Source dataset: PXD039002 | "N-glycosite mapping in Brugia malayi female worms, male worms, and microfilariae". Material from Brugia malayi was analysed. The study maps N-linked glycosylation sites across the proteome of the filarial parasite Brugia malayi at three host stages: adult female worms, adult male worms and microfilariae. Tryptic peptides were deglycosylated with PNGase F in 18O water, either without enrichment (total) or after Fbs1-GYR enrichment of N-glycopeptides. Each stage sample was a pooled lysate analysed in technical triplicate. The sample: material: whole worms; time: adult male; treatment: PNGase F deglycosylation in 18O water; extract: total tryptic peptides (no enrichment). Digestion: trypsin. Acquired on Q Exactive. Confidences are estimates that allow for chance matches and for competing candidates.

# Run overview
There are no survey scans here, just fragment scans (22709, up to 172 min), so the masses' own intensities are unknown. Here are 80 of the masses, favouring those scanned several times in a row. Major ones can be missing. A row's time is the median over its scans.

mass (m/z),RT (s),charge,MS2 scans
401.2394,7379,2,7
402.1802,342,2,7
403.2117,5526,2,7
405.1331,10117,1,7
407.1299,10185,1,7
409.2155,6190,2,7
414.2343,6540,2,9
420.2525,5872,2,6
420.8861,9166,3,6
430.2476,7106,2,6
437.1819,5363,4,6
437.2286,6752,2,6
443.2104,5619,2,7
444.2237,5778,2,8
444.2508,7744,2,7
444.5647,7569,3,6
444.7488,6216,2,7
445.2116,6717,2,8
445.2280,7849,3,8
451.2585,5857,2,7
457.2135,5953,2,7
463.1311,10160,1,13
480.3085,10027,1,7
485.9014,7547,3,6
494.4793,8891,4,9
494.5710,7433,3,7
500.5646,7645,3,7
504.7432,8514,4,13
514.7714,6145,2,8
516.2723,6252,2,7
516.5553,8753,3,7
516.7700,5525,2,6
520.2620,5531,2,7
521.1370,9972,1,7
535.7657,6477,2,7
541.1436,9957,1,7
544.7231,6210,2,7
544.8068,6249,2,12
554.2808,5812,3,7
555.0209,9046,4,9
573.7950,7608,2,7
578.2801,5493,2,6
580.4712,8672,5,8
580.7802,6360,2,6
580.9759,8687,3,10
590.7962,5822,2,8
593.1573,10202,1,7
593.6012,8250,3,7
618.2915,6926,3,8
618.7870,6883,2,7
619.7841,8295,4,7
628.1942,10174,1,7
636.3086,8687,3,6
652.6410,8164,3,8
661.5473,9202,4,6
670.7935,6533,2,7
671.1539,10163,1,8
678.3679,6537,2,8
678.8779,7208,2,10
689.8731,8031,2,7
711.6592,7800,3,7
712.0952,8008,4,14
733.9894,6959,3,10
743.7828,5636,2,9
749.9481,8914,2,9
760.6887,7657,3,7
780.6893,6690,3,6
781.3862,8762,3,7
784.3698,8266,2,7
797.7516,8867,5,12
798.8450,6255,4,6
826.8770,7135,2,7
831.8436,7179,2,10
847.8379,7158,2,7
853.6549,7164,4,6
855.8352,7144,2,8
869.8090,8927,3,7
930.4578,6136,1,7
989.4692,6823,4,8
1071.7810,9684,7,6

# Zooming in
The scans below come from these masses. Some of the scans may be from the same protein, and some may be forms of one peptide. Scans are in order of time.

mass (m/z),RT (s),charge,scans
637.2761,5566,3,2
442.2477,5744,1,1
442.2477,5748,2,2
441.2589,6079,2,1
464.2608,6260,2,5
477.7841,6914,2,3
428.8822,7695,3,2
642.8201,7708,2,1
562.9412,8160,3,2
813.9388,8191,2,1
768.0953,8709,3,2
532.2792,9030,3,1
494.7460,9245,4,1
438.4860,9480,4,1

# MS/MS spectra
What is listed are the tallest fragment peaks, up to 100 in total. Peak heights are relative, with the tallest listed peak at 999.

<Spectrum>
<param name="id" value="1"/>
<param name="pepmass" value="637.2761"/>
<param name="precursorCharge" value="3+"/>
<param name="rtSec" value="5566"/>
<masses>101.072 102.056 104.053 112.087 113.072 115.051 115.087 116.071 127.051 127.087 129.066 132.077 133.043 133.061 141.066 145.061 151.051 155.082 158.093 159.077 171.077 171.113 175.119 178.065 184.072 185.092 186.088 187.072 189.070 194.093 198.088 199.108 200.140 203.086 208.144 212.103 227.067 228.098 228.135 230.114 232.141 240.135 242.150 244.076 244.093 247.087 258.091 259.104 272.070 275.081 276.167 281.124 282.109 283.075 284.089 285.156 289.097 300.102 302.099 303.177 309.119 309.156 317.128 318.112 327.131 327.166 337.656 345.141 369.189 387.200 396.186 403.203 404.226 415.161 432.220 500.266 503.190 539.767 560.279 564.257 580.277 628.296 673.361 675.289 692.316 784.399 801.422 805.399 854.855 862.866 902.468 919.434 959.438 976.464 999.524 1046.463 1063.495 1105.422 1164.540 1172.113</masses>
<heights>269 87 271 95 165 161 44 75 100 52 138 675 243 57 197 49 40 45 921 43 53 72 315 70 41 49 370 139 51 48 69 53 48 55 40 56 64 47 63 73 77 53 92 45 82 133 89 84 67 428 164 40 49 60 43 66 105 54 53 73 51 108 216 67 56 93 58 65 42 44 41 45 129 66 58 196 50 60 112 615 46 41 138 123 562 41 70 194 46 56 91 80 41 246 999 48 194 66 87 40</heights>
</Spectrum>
Ranked matches:
#1 NAMGEDQTSGNLQC(+57.02)QTR: 0.99
From: Prion-like-, putative (Bma-ketn-1, A0A4E9FQM8)
Marked peaks: y1 at 175.119; y2 at 276.167; y3 at 404.226; y4 at 564.257; y5 at 692.316; y6 at 805.399; y6 2+ at 403.203; y7 at 919.434; y8 at 976.464; y9 at 1063.495; y10 at 1164.540; y15 2+ at 862.866; b2 at 186.088; b3 at 317.128; b5 at 503.190; b11 at 1105.422; y3-NH3 at 387.200; y5-NH3 at 675.289; y5-H2O 2+ at 337.656; y8-NH3 at 959.438; y9-NH3 at 1046.463; b3-NH3 at 300.102; a2 at 158.093; int(SGN) at 259.104; int(GED-H2O) at 284.089; int(GNL) at 285.156; int(GED) at 302.099; int(MGE) at 318.112; int(DQT-H2O) at 327.131; int(DQT) at 345.141; imm. Q at 101.072; imm. E at 102.056; imm. M at 104.053; imm. R-NH3 at 112.087; imm. C(cam) at 133.043
Probably co-isolated: NC(+57.02)PTQIQEAGR (2+), giving y2 at 232.141; b2 at 275.081; y3 at 303.177; y4 at 432.220; y5 at 560.279; y6 at 673.361; y7 at 801.422; y8 at 902.468; y9 at 999.524

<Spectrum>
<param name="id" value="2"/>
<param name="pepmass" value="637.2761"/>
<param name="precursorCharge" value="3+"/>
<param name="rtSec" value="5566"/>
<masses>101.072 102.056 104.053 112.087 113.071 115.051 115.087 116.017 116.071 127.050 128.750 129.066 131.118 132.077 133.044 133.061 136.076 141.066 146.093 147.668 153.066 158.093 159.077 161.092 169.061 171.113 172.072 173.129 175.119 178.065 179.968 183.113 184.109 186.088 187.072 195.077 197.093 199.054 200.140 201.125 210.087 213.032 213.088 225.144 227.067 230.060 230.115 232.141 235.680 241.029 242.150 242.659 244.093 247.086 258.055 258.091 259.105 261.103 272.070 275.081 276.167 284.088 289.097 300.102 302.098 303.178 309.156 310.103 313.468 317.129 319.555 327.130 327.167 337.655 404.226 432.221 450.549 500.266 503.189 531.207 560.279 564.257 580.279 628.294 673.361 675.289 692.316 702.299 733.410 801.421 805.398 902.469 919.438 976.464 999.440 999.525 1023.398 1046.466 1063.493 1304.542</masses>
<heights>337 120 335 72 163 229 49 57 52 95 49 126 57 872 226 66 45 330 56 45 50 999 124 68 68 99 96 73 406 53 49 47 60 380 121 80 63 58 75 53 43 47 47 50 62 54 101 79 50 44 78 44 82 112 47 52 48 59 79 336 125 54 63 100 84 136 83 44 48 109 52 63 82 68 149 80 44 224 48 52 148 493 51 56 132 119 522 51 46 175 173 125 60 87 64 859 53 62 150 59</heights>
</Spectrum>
Same precursor as scan 1 and at about the same time. The peaks in common include that scan's y2, y3, y4, y5, y6, y7, y8 and y9.
Ranked matches:
#1 NAMGEDQTSGNLQC(+57.02)QTR: 0.99
From: Prion-like-, putative (Bma-ketn-1, A0A4E9FQM8)
Marked peaks: y1 at 175.119; y2 at 276.167; y3 at 404.226; y4 at 564.257; y5 at 692.316; y6 at 805.398; y7 at 919.438; y8 at 976.464; y9 at 1063.493; b2 at 186.088; b3 at 317.129; b5 at 503.189; y5-NH3 at 675.289; y5-H2O 2+ at 337.655; y9-NH3 at 1046.466; b2-NH3 at 169.061; b3-NH3 at 300.102; a2 at 158.093; int(SGN) at 259.105; int(GED-H2O) at 284.088; int(GED) at 302.098; imm. Q at 101.072; imm. E at 102.056; imm. M at 104.053; imm. R-NH3 at 112.087; imm. C(cam) at 133.044
Probably co-isolated: NC(+57.02)PTQIQEAGR (2+), giving y2 at 232.141; b2 at 275.081; y3 at 303.178; y4 at 432.221; y5 at 560.279; y6 at 673.361; y7 at 801.421; y8 at 902.469; y9 at 999.525

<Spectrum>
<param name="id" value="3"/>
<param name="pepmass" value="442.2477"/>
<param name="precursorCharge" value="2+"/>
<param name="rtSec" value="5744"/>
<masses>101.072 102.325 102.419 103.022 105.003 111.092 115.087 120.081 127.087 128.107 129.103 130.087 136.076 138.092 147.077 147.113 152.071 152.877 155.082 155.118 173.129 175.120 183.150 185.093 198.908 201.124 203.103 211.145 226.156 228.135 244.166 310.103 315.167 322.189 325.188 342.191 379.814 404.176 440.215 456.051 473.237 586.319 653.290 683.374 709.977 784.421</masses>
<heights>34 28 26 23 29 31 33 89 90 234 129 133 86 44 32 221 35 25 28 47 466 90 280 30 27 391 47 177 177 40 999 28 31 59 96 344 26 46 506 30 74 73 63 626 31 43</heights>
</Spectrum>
Ranked matches:
#1 VTPINDPK: 0.99
From: Prion-like-, putative (Bma-ketn-1, A0A4E9FQM8)
Marked peaks: y1 at 147.113; y2 at 244.166; y4 at 473.237; y5 at 586.319; y6 at 683.374; y6 2+ at 342.191; y7 at 784.421; b2 at 201.124; y1-H2O at 129.103; y1-NH3 at 130.087; y2-H2O at 226.156; a2 at 173.129; int(PI-CO) at 183.150; int(PI) at 211.145; int(IN) at 228.135; int(PIN) at 325.188; int(PIND) at 440.215

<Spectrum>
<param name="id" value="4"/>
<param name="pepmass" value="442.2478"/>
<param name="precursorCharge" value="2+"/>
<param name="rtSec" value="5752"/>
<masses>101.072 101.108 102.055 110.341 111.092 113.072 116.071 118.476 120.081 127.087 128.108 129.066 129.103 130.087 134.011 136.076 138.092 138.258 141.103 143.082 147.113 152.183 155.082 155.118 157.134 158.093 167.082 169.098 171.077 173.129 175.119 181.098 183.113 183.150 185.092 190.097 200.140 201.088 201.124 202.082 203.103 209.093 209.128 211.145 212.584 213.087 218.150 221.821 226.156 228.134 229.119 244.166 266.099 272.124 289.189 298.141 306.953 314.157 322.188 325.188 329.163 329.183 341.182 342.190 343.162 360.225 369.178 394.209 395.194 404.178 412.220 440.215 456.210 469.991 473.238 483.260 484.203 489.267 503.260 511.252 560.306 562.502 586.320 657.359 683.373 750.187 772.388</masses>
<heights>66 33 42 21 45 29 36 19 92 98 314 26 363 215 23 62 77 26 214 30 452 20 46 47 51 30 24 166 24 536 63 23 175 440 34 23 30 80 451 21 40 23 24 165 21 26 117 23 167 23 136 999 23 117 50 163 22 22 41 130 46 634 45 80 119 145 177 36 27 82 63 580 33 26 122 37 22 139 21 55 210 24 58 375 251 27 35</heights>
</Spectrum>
Same precursor as scan 3 and at about the same time. Recurring here: that scan's b2, y1, y2, y4, y5, y6 and y6 2+.
Ranked matches:
#1 VTPINDPK: 0.95
From: Prion-like-, putative (Bma-ketn-1, A0A4E9FQM8)
Marked peaks: y1 at 147.113; y2 at 244.166; y4 at 473.238; y5 at 586.320; y6 at 683.373; y6 2+ at 342.190; b2 at 201.124; y1-H2O at 129.103; y1-NH3 at 130.087; y2-H2O at 226.156; y3-H2O at 341.182; y4-NH3 at 456.210; b2-H2O at 183.113; a2 at 173.129; int(PIN) at 325.188; int(IND) at 343.162; int(PIND) at 440.215; imm. K at 101.108
Probably co-isolated: LDPAEAAAK (2+), giving y2 at 218.150; b2 at 229.119; y3 at 289.189; y4 at 360.225; y5 at 489.267; y6 at 560.306; y7 at 657.359; y8 at 772.388

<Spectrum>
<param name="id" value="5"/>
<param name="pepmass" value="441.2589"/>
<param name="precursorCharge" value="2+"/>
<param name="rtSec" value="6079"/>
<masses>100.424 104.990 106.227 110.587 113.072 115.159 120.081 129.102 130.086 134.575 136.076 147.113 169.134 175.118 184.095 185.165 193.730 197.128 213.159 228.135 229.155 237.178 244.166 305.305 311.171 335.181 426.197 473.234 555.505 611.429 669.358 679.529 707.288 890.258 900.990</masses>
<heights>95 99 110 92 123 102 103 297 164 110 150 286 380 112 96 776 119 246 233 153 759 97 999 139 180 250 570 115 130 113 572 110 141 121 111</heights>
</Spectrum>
Ranked matches:
#1 VIPVNDPK: 0.80
#2 anything else: 0.20
From: Prion-like-, putative (Bma-ketn-1, A0A4E9FQM8), if the peptide is right
Marked peaks: y1 at 147.113; y2 at 244.166; y4 at 473.234; y6 at 669.358; y6 2+ at 335.181; b2 at 213.159; y1-H2O at 129.102; y1-NH3 at 130.086; a2 at 185.165; int(PV-CO) at 169.134; int(PV) at 197.128; int(PVN) at 311.171; int(PVND) at 426.197

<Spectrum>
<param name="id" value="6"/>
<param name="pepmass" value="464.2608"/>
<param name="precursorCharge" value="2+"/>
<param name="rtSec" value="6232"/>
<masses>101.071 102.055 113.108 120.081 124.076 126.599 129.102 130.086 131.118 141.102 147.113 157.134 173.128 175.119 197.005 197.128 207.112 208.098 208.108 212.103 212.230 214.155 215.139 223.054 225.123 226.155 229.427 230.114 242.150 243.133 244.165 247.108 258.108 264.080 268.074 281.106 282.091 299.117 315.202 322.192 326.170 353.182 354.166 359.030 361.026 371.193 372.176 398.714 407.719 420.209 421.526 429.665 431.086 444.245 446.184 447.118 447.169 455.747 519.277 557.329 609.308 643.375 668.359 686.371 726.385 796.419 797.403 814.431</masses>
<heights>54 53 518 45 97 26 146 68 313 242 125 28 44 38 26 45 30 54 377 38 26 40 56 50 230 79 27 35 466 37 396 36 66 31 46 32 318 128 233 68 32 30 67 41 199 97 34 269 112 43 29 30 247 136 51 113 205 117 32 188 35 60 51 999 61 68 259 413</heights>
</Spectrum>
Ranked matches:
#1 IQEIEAPK: 0.50
#2 IQELEAPK: 0.50
From: Prion-like-, putative (Bma-ketn-1, A0A4E9FQM8)
Marked peaks for the first candidate: y1 at 147.113; y2 at 244.165; y3 at 315.202; y4 at 444.245; y5 at 557.329; y6 at 686.371; y7 at 814.431; y7 2+ at 407.719; b2 at 242.150; b3 at 371.193; y1-H2O at 129.102; y1-NH3 at 130.086; y2-H2O at 226.155; y6-H2O at 668.359; y7-H2O at 796.419; y7-NH3 at 797.403; y7-H2O 2+ at 398.714; b2-NH3 at 225.123; b3-H2O at 353.182; b3-NH3 at 354.166; a2 at 214.155; p-NH3 2+ at 455.747; int(EI-CO) at 215.139; int(QE-CO) at 230.114; int(EI) at 243.133; int(QE) at 258.108; int(EIE) at 372.176; imm. Q at 101.071; imm. E at 102.055

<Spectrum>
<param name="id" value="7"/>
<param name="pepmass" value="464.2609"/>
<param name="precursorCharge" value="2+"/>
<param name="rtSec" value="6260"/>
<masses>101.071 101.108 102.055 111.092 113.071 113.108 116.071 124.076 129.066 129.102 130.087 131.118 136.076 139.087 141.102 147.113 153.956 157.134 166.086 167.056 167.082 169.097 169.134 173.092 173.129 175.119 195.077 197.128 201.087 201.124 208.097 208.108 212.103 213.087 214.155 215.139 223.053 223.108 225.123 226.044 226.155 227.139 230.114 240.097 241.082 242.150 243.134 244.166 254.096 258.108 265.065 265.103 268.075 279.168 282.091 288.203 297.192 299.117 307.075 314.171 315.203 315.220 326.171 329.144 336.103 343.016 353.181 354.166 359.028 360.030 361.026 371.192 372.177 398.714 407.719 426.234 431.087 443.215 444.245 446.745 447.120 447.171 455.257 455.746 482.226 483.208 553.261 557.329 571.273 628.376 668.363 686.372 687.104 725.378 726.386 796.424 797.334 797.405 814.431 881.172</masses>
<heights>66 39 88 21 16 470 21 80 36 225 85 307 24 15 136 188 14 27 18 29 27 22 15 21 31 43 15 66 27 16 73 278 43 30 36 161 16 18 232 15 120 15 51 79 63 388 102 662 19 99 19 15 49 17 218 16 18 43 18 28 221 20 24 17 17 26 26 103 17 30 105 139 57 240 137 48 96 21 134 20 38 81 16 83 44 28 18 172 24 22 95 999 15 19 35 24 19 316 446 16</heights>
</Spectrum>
Ranked matches:
#1 IQEIEAPK: 0.50
#2 IQELEAPK: 0.50
From: Prion-like-, putative (Bma-ketn-1, A0A4E9FQM8)
Marked peaks for the first candidate: y1 at 147.113; y2 at 244.166; y3 at 315.203; y4 at 444.245; y5 at 557.329; y5 2+ at 279.168; y6 at 686.372; y7 at 814.431; y7 2+ at 407.719; b2 at 242.150; b3 at 371.192; y1-H2O at 129.102; y1-NH3 at 130.087; y2-H2O at 226.155; y2-NH3 at 227.139; y3-H2O at 297.192; y4-H2O at 426.234; y6-H2O at 668.363; y7-H2O at 796.424; y7-NH3 at 797.405; y7-H2O 2+ at 398.714; b2-NH3 at 225.123; b3-H2O at 353.181; b3-NH3 at 354.166; a2 at 214.155; p-H2O 2+ at 455.257; p-NH3 2+ at 455.746; int(AP-CO) at 141.102; int(AP) at 169.097; int(EA-CO) at 173.092; int(EA) at 201.087; int(EI-CO) at 215.139; int(QE-CO) at 230.114; int(QE-H2O) at 240.097; int(EI) at 243.134; int(QE) at 258.108; int(IEA) at 314.171; int(EIE) at 372.177; int(EIEA) at 443.215; imm. Q at 101.071; imm. K at 101.108; imm. E at 102.055

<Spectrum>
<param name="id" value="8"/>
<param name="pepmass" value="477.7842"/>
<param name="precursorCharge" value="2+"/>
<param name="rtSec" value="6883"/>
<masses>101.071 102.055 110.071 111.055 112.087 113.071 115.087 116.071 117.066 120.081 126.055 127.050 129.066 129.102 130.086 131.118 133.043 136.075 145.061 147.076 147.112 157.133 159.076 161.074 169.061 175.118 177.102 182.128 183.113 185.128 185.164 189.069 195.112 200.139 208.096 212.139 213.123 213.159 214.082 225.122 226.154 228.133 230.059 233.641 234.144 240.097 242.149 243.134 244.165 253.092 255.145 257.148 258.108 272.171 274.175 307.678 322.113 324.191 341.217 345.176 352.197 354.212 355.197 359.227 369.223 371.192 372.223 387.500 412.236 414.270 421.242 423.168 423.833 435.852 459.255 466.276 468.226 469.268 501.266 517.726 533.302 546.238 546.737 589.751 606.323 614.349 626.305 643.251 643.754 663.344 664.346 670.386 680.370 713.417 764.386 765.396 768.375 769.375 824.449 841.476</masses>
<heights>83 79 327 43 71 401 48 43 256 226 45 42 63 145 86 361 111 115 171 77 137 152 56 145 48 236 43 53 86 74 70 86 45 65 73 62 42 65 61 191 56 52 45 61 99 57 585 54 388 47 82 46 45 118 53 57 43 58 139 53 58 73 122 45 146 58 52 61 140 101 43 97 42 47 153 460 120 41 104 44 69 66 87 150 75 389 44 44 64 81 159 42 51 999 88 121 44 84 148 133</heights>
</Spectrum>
Ranked matches:
#1 IQVLEQPK: 0.99
From: Prion-like-, putative (Bma-ketn-1, A0A4E9FQM8)
Marked peaks: y1 at 147.112; y2 at 244.165; y3 at 372.223; y4 at 501.266; y5 at 614.349; y5 2+ at 307.678; y6 at 713.417; y7 at 841.476; y7 2+ at 421.242; b2 at 242.149; b3 at 341.217; y1-H2O at 129.102; y1-NH3 at 130.086; y2-H2O at 226.154; y3-H2O at 354.212; y3-NH3 at 355.197; y7-NH3 at 824.449; y7-H2O 2+ at 412.236; b2-NH3 at 225.122; b3-NH3 at 324.191; p-NH3 2+ at 469.268; int(LEQ) at 371.192; imm. Q at 101.071; imm. E at 102.055

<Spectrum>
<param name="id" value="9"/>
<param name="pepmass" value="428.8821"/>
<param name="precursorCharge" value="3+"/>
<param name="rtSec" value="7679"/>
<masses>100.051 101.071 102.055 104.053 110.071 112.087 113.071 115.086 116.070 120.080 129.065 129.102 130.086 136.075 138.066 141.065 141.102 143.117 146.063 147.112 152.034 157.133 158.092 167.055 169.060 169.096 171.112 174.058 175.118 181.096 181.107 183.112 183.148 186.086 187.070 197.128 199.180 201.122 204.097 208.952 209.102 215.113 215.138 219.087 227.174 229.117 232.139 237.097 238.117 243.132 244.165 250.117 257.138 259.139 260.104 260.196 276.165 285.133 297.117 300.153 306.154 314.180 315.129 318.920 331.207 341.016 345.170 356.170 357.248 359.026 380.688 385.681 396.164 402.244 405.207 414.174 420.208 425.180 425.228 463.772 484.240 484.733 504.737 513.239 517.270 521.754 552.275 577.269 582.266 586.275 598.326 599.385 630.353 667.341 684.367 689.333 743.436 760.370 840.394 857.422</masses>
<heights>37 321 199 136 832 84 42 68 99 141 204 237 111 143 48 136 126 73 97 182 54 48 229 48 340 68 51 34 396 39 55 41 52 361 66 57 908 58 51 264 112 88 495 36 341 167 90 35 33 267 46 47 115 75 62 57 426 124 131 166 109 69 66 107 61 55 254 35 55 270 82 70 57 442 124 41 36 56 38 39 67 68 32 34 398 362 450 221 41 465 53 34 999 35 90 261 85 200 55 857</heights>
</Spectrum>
Ranked matches:
#1 IEGQPAHFETR: 0.99
From: Prion-like-, putative (Bma-ketn-1, A0A4E9FQM8)
Marked peaks: y1 at 175.118; y2 at 276.165; y3 at 405.207; y4 at 552.275; y5 at 689.333; y5 2+ at 345.170; y6 at 760.370; y6 2+ at 380.688; y7 at 857.422; y9 2+ at 521.754; y10 2+ at 586.275; b2 at 243.132; b3 at 300.153; y1-NH3 at 158.092; y2-NH3 at 259.139; y7-NH3 at 840.394; y7-H2O 2+ at 420.208; y8-H2O 2+ at 484.240; y8-NH3 2+ at 484.733; y9-NH3 2+ at 513.239; y10-H2O 2+ at 577.269; a2 at 215.138; int(PA-CO) at 141.102; int(EG-H2O) at 169.060; int(PA) at 169.096; int(AH-CO) at 181.107; int(GQ) at 186.086; int(EG) at 187.070; int(AH) at 209.102; int(HF-CO) at 257.138; int(HF) at 285.133; int(EGQ-H2O) at 297.117; int(PAH) at 306.154; int(EGQ) at 315.129; int(AHF) at 356.170; int(HFE-H2O) at 396.164; int(HFE) at 414.174; int(PAHFE) at 582.266; imm. Q at 101.071; imm. E at 102.055; imm. H at 110.071; imm. R-NH3 at 112.087; imm. F at 120.080
Probably co-isolated: LIIDAVGR (2+), giving b2 at 227.174; y2 at 232.139; y3 at 331.207; y4 at 402.244; y5 at 517.270; y6 at 630.353; y7 at 743.436

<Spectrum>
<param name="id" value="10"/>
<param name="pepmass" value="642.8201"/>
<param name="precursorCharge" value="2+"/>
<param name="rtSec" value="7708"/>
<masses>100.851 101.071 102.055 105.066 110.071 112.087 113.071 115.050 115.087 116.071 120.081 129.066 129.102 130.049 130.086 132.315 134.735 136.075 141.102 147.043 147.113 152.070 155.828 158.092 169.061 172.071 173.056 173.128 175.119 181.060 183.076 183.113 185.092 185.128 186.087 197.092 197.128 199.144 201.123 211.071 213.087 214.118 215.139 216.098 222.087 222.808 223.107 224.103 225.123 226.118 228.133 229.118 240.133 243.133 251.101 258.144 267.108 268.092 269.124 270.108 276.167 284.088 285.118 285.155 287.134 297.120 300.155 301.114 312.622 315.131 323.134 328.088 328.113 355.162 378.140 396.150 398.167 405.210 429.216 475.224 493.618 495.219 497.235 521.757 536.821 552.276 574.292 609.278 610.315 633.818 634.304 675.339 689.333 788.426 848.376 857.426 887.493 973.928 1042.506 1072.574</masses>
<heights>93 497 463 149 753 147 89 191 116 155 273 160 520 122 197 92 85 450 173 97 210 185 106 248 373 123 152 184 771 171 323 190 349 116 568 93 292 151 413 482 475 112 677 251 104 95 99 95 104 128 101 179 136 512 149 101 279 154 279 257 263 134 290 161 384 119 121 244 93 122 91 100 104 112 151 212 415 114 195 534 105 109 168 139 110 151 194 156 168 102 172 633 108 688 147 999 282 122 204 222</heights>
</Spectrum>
Same neutral mass as scan 9, at another charge and at about the same time. Shared peaks include scan 9's b3, y1, y2, y3, y4, y5, y7 and y9 2+.
Ranked matches:
#1 IEGQPAHFETR: 0.99
From: Prion-like-, putative (Bma-ketn-1, A0A4E9FQM8)
Marked peaks: y1 at 175.119; y2 at 276.167; y3 at 405.210; y4 at 552.276; y5 at 689.333; y7 at 857.426; y7 2+ at 429.216; y9 at 1042.506; y9 2+ at 521.757; b2 at 243.133; b3 at 300.155; y1-NH3 at 158.092; b2-H2O at 225.123; a2 at 215.139; p-H2O 2+ at 633.818; p-NH3 2+ at 634.304; int(EGQ-H2O) at 297.120; int(EGQ) at 315.131; imm. Q at 101.071; imm. E at 102.055; imm. H at 110.071; imm. R-NH3 at 112.087; imm. F at 120.081

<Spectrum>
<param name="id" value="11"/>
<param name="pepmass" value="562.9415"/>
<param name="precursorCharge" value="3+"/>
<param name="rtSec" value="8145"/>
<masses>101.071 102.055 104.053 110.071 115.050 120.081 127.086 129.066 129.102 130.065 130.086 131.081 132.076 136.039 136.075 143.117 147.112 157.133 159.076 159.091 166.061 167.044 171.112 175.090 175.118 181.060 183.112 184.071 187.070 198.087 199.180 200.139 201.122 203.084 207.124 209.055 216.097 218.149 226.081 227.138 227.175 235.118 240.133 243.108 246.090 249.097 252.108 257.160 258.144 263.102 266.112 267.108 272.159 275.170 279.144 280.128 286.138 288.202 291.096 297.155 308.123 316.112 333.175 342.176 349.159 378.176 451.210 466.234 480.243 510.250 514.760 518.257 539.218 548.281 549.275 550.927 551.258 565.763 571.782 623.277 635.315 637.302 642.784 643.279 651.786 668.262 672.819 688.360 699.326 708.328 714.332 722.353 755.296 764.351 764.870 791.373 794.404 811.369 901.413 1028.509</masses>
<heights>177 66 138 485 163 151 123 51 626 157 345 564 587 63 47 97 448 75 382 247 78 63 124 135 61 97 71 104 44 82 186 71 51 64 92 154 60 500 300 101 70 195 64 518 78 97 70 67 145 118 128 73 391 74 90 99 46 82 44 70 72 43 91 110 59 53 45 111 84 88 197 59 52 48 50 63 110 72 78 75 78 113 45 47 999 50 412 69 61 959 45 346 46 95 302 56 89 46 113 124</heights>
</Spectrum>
Ranked matches:
#1 SAILGDTQHESSWQK: 0.99
From: Prion-like-, putative (Bma-ketn-1, A0A4E9FQM8)
Marked peaks: y1 at 147.112; y2 at 275.170; y4 at 548.281; y5 at 635.315; y6 at 764.351; y7 at 901.413; y7 2+ at 451.210; y9 2+ at 565.763; y10 2+ at 623.277; y11 2+ at 651.786; y12 2+ at 708.328; y13 2+ at 764.870; y13 3+ at 510.250; b2 at 159.076; b3 at 272.159; y1-H2O at 129.102; y1-NH3 at 130.086; y2-H2O at 257.160; y2-NH3 at 258.144; y11-H2O 2+ at 642.784; y11-NH3 2+ at 643.279; y12-H2O 2+ at 699.326; a2 at 131.081; int(LGD) at 286.138; imm. Q at 101.071; imm. E at 102.055; imm. H at 110.071; imm. W at 159.091
Probably co-isolated: NQVAMNPHNTVFDAK (3+), giving y2 at 218.149; b2 at 243.108; y3 at 333.175; b3 at 342.176; y4 at 480.243; y7 at 794.404; y9 at 1028.509

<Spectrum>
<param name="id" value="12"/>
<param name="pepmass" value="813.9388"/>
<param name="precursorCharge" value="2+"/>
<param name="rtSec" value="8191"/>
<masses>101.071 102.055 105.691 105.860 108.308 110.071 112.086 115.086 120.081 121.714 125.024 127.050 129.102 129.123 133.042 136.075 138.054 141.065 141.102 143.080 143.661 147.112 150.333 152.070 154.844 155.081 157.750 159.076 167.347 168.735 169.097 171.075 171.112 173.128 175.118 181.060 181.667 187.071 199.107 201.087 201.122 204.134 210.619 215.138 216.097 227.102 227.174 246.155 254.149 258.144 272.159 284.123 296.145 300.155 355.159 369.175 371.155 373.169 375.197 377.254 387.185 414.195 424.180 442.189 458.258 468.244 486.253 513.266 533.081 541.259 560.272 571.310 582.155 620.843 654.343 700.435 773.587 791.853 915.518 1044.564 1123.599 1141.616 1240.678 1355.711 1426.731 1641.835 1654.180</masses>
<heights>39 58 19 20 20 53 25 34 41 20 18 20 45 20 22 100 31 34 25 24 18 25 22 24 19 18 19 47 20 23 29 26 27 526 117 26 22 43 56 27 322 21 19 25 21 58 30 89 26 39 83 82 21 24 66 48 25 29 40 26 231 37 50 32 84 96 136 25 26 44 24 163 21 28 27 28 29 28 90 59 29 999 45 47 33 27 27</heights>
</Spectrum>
Ranked matches:
#1 SIADVPEGSAVLLEAR: 0.99
From: Prion-like-, putative (Bma-ketn-1, A0A4E9FQM8)
Marked peaks: y1 at 175.118; y2 at 246.155; y3 at 375.197; y6 at 700.435; y9 at 915.518; y10 at 1044.564; y11 at 1141.616; y11 2+ at 571.310; y12 at 1240.678; y12 2+ at 620.843; y13 at 1355.711; b2 at 201.122; b3 at 272.159; b4 at 387.185; b5 at 486.253; y11-H2O at 1123.599; b3-H2O at 254.149; b4-H2O at 369.175; b5-H2O at 468.244; a2 at 173.128; a5 at 458.258; int(SA-H2O) at 141.065; int(SA) at 159.076; int(AV) at 171.112; int(AD) at 187.071; int(PE-CO) at 199.107; int(EA) at 201.087; int(GSA) at 216.097; int(PE) at 227.102; int(LL) at 227.174; int(SAV) at 258.144; int(PEG) at 284.123; int(IAD) at 300.155; int(PEGS) at 371.155; int(PEGSA) at 442.189; int(PEGSAV) at 541.259; imm. E at 102.055; imm. R-NH3 at 112.086

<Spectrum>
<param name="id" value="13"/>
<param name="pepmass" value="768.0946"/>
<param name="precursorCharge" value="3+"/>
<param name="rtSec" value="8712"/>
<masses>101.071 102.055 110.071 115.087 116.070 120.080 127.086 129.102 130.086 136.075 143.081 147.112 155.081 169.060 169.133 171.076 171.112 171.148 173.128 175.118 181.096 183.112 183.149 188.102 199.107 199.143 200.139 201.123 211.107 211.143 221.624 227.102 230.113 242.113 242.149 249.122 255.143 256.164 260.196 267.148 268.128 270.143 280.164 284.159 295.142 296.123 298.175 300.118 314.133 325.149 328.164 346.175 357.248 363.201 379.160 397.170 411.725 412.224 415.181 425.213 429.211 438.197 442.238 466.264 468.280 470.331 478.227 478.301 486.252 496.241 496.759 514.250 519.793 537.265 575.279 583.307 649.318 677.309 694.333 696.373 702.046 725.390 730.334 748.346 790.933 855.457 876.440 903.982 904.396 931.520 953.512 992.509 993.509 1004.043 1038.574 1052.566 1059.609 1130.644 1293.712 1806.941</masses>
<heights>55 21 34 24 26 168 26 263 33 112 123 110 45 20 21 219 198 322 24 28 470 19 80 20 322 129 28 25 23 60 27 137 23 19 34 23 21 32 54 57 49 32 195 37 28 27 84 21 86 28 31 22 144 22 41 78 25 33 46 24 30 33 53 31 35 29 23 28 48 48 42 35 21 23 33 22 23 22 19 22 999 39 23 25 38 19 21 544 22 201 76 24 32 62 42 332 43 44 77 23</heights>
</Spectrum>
Ranked matches:
#1 VVPTVPESTVYAKPTFTQPLK: 0.99
From: Prion-like-, putative (Bma-ketn-1, A0A4E9FQM8)
Marked peaks: y1 at 147.112; y2 at 260.196; y3 at 357.248; y8 at 931.520; y8 2+ at 466.264; y9 at 1059.609; y10 at 1130.644; y11 at 1293.712; y14 2+ at 790.933; y15 2+ at 855.457; y16 at 1806.941; y16 2+ at 903.982; y17 2+ at 953.512; y18 2+ at 1004.043; y19 2+ at 1052.566; y19 3+ at 702.046; b2 at 199.143; y1-H2O at 129.102; y1-NH3 at 130.086; y4-NH3 at 468.280; b5-H2O at 478.301; a2 at 171.148; int(VPT-H2O) at 280.164; int(PES-H2O) at 296.123; int(VPT) at 298.175; int(PES) at 314.133; int(PTF-H2O) at 328.164; int(PTF) at 346.175; int(YAK) at 363.201; int(PEST) at 415.181; int(TFTQ) at 478.227; int(PESTV) at 514.250; int(PTFTQ) at 575.279; int(PESTVY) at 677.309; imm. Q at 101.071; imm. E at 102.055; imm. F at 120.080; imm. Y at 136.075

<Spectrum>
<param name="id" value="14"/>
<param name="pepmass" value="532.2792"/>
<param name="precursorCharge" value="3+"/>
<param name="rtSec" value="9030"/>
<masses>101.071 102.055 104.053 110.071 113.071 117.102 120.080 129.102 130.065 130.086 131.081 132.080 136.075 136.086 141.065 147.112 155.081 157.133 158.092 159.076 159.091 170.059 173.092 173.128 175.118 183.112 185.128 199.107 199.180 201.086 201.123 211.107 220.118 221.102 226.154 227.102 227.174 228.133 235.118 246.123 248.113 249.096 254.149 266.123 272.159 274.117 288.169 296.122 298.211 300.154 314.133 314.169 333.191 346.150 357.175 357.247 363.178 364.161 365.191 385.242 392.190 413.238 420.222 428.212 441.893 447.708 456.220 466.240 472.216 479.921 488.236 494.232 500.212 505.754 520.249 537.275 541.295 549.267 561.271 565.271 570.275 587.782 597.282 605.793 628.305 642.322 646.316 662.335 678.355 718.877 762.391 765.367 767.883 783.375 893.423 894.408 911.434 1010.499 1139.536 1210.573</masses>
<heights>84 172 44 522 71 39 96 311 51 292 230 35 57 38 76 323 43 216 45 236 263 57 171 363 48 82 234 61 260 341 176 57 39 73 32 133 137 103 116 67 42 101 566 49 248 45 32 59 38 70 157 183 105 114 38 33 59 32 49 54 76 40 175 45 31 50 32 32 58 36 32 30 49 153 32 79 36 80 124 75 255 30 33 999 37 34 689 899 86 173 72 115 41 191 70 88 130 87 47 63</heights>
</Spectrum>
Ranked matches:
#1 ASILAEVQHPESWK: 0.99
From: Prion-like-, putative (Bma-ketn-1, A0A4E9FQM8)
Marked peaks: y1 at 147.112; y2 at 333.191; y3 at 420.222; y4 at 549.267; y5 at 646.316; y6 at 783.375; y6 2+ at 392.190; y7 at 911.434; y7 2+ at 456.220; y8 at 1010.499; y8 2+ at 505.754; y9 at 1139.536; y9 2+ at 570.275; y10 at 1210.573; y10 2+ at 605.793; y11 2+ at 662.335; y11 3+ at 441.893; y12 2+ at 718.877; y13 2+ at 762.391; b2 at 159.076; b3 at 272.159; b4 at 385.242; y1-H2O at 129.102; y1-NH3 at 130.086; y5-H2O at 628.305; y6-H2O at 765.367; y7-H2O at 893.423; y7-NH3 at 894.408; y7-NH3 2+ at 447.708; y9-H2O 2+ at 561.271; y10-NH3 2+ at 597.282; b2-H2O at 141.065; b3-H2O at 254.149; a2 at 131.081; a4 at 357.247; int(LA-CO) at 157.133; int(AE-CO) at 173.092; int(SI-CO) at 173.128; int(SI-H2O) at 183.112; int(LA) at 185.128; int(PE-CO) at 199.107; int(IL-CO) at 199.180; int(AE) at 201.086; int(SI) at 201.123; int(PE) at 227.102; int(IL) at 227.174; int(VQ) at 228.133; int(HP) at 235.118; int(SW-CO) at 246.123; int(QH) at 266.123; int(SW) at 274.117; int(PES-H2O) at 296.122; int(ILA) at 298.211; int(AEV) at 300.154; int(PES) at 314.133; int(LAE) at 314.169; int(HPE-H2O) at 346.150; int(EVQ) at 357.175; int(QHP) at 363.178; int(HPE) at 364.161; int(VQH) at 365.191; int(LAEV) at 413.238; int(AEVQ) at 428.212; int(EVQH) at 494.232; int(PESW) at 500.212; imm. Q at 101.071; imm. E at 102.055; imm. H at 110.071; imm. W at 159.091

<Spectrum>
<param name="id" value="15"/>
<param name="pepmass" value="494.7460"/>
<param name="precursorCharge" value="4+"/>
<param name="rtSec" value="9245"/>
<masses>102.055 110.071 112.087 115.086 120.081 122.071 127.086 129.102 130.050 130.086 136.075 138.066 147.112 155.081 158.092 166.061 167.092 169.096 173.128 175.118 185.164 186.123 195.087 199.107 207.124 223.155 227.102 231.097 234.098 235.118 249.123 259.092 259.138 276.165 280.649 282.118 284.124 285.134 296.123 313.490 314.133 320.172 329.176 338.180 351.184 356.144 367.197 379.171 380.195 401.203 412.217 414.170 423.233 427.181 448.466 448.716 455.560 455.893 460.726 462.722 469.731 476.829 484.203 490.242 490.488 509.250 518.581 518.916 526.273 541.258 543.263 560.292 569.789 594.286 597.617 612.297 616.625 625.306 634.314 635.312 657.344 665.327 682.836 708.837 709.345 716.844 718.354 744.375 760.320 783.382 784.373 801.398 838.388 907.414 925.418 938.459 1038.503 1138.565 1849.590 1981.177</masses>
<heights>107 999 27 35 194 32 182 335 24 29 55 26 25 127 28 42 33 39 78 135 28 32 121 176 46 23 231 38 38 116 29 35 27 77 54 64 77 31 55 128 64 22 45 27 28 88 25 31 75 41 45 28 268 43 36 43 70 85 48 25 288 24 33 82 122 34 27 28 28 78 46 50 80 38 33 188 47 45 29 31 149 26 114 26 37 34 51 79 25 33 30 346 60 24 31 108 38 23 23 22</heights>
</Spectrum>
Ranked matches:
#1 KGPEEAPESIHGSPHFTR: 0.99
From: Prion-like-, putative (Bma-ketn-1, A0A4E9FQM8)
Marked peaks: y1 at 175.118; y2 at 276.165; y3 at 423.233; y4 at 560.292; y4 2+ at 280.649; y5 at 657.344; y5 2+ at 329.176; y6 at 744.375; y7 at 801.398; y7 2+ at 401.203; y8 at 938.459; y8 2+ at 469.731; y8 3+ at 313.490; y9 2+ at 526.273; y9 3+ at 351.184; y10 at 1138.565; y10 2+ at 569.789; y10 3+ at 380.195; y11 2+ at 634.314; y12 2+ at 682.836; y12 3+ at 455.560; y13 2+ at 718.354; y16 3+ at 597.617; y16 4+ at 448.466; y17 3+ at 616.625; y17 4+ at 462.722; b2 at 186.123; b4 at 412.217; b5 at 541.258; b6 at 612.297; b7 at 709.345; b8 at 838.388; b9 at 925.418; b10 at 1038.503; b14 2+ at 708.837; b15 3+ at 518.581; y1-NH3 at 158.092; y2-NH3 at 259.138; y4-NH3 at 543.263; y5-H2O 2+ at 320.172; y7-H2O at 783.382; y7-NH3 at 784.373; y8-H2O 2+ at 460.726; y11-H2O 2+ at 625.306; b2-NH3 at 169.096; b6-H2O at 594.286; b9-H2O at 907.414; p-H2O 4+ at 490.242; p-NH3 4+ at 490.488; int(GP-CO) at 127.086; int(GP) at 155.081; int(HG-CO) at 167.092; int(HG) at 195.087; int(PE-CO) at 199.107; int(PH-CO) at 207.124; int(PE) at 227.102; int(EE-CO) at 231.097; int(PH) at 235.118; int(FT) at 249.123; int(EE) at 259.092; int(HGS) at 282.118; int(GPE) at 284.124; int(HF) at 285.134; int(PES-H2O) at 296.123; int(PES) at 314.133; int(SIH) at 338.180; int(PEE) at 356.144; int(HGSP) at 379.171; int(PEEA) at 427.181; imm. E at 102.055; imm. H at 110.071; imm. R-NH3 at 112.087; imm. F at 120.081; y16 4+ 13C at 448.716; y12 3+ 13C at 455.893; b15 3+ 13C at 518.916

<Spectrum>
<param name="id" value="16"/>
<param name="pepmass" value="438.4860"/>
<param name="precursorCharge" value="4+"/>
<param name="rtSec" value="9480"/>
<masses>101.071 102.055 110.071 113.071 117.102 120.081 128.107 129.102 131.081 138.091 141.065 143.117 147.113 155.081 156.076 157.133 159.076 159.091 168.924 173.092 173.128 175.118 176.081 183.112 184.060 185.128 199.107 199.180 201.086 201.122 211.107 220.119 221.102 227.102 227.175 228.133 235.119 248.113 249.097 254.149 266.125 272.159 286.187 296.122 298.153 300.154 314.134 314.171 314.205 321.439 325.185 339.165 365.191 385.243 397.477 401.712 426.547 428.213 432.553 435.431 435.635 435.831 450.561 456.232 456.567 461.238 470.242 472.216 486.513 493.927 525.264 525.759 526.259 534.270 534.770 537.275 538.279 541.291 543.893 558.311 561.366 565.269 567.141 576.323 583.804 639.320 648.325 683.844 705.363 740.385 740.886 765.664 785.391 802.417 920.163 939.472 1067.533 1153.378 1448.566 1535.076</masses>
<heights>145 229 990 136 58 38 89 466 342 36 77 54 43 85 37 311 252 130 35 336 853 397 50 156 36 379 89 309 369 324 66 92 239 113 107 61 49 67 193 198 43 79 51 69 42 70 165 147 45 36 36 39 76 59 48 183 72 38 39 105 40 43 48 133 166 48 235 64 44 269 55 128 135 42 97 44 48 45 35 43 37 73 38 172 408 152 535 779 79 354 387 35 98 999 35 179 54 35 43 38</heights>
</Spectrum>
Against scan 14, the neutral mass is about 156.10 Da heavier. The peaks in common include that scan's b2, b3 and b4. Moved by the same mass, divided by the ion's charge: scan 14's y3 to 576.323 (y4 here), y4 to 705.363 (y5 here), y5 to 802.417 (y6 here), y6 to 939.472 (y7 here), y6 2+ to 470.242 (y7 2+ here).
Ranked matches:
#1 ASILAEVQHPESWKR: 0.99
From: Prion-like-, putative (Bma-ketn-1, A0A4E9FQM8)
Marked peaks: y1 at 175.118; y4 at 576.323; y5 at 705.363; y6 at 802.417; y6 2+ at 401.712; y7 at 939.472; y7 2+ at 470.242; y8 at 1067.533; y8 2+ at 534.270; y9 2+ at 583.804; y10 2+ at 648.325; y10 3+ at 432.553; y11 2+ at 683.844; y11 3+ at 456.232; y12 2+ at 740.385; y12 3+ at 493.927; b2 at 159.076; b3 at 272.159; b4 at 385.243; y2-NH3 at 286.187; y4-H2O at 558.311; y6-NH3 at 785.391; y7-H2O 2+ at 461.238; y8-H2O 2+ at 525.264; y8-NH3 2+ at 525.759; y10-H2O 2+ at 639.320; b2-H2O at 141.065; b3-H2O at 254.149; a2 at 131.081; int(LA-CO) at 157.133; int(AE-CO) at 173.092; int(SI-CO) at 173.128; int(SI-H2O) at 183.112; int(LA) at 185.128; int(PE-CO) at 199.107; int(IL-CO) at 199.180; int(AE) at 201.086; int(SI) at 201.122; int(PE) at 227.102; int(IL) at 227.175; int(VQ) at 228.133; int(HP) at 235.119; int(QH) at 266.125; int(PES-H2O) at 296.122; int(AEV) at 300.154; int(PES) at 314.134; int(LAE) at 314.171; int(SIL) at 314.205; int(VQH) at 365.191; int(AEVQ) at 428.213; imm. Q at 101.071; imm. E at 102.055; imm. H at 110.071; imm. W at 159.091; y11 3+ 13C at 456.567; y8-NH3 2+ 13C at 526.259; y12 2+ 13C at 740.886

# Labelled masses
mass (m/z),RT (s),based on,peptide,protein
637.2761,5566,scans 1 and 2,NAMGEDQTSGNLQC(+57.02)QTR,Bma-ketn-1
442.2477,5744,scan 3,VTPINDPK,Bma-ketn-1
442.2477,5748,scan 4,VTPINDPK,Bma-ketn-1
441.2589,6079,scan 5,VIPVNDPK (uncertain),"Bma-ketn-1, if the peptide is right"
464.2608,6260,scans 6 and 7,IQEIEAPK (I or L uncertain),Bma-ketn-1
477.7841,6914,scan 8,IQVLEQPK,Bma-ketn-1
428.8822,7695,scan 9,IEGQPAHFETR,Bma-ketn-1
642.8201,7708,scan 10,IEGQPAHFETR,Bma-ketn-1
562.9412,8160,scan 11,SAILGDTQHESSWQK,Bma-ketn-1
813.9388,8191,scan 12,SIADVPEGSAVLLEAR,Bma-ketn-1
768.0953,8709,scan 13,VVPTVPESTVYAKPTFTQPLK,Bma-ketn-1
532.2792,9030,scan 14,ASILAEVQHPESWK,Bma-ketn-1
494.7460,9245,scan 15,KGPEEAPESIHGSPHFTR,Bma-ketn-1
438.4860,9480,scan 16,ASILAEVQHPESWKR,Bma-ketn-1

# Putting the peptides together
- Scans 1, 2, 3, 4, 6, 7, 8, 9, 10, 11, 12, 13, 14, 15 and 16: 11 peptides of Prion-like-, putative (Bma-ketn-1, A0A4E9FQM8). These scans cover residues 2344-2362, 2427-2467 and 2542-2618 of its 4897 residues. Scan 5 may belong here too.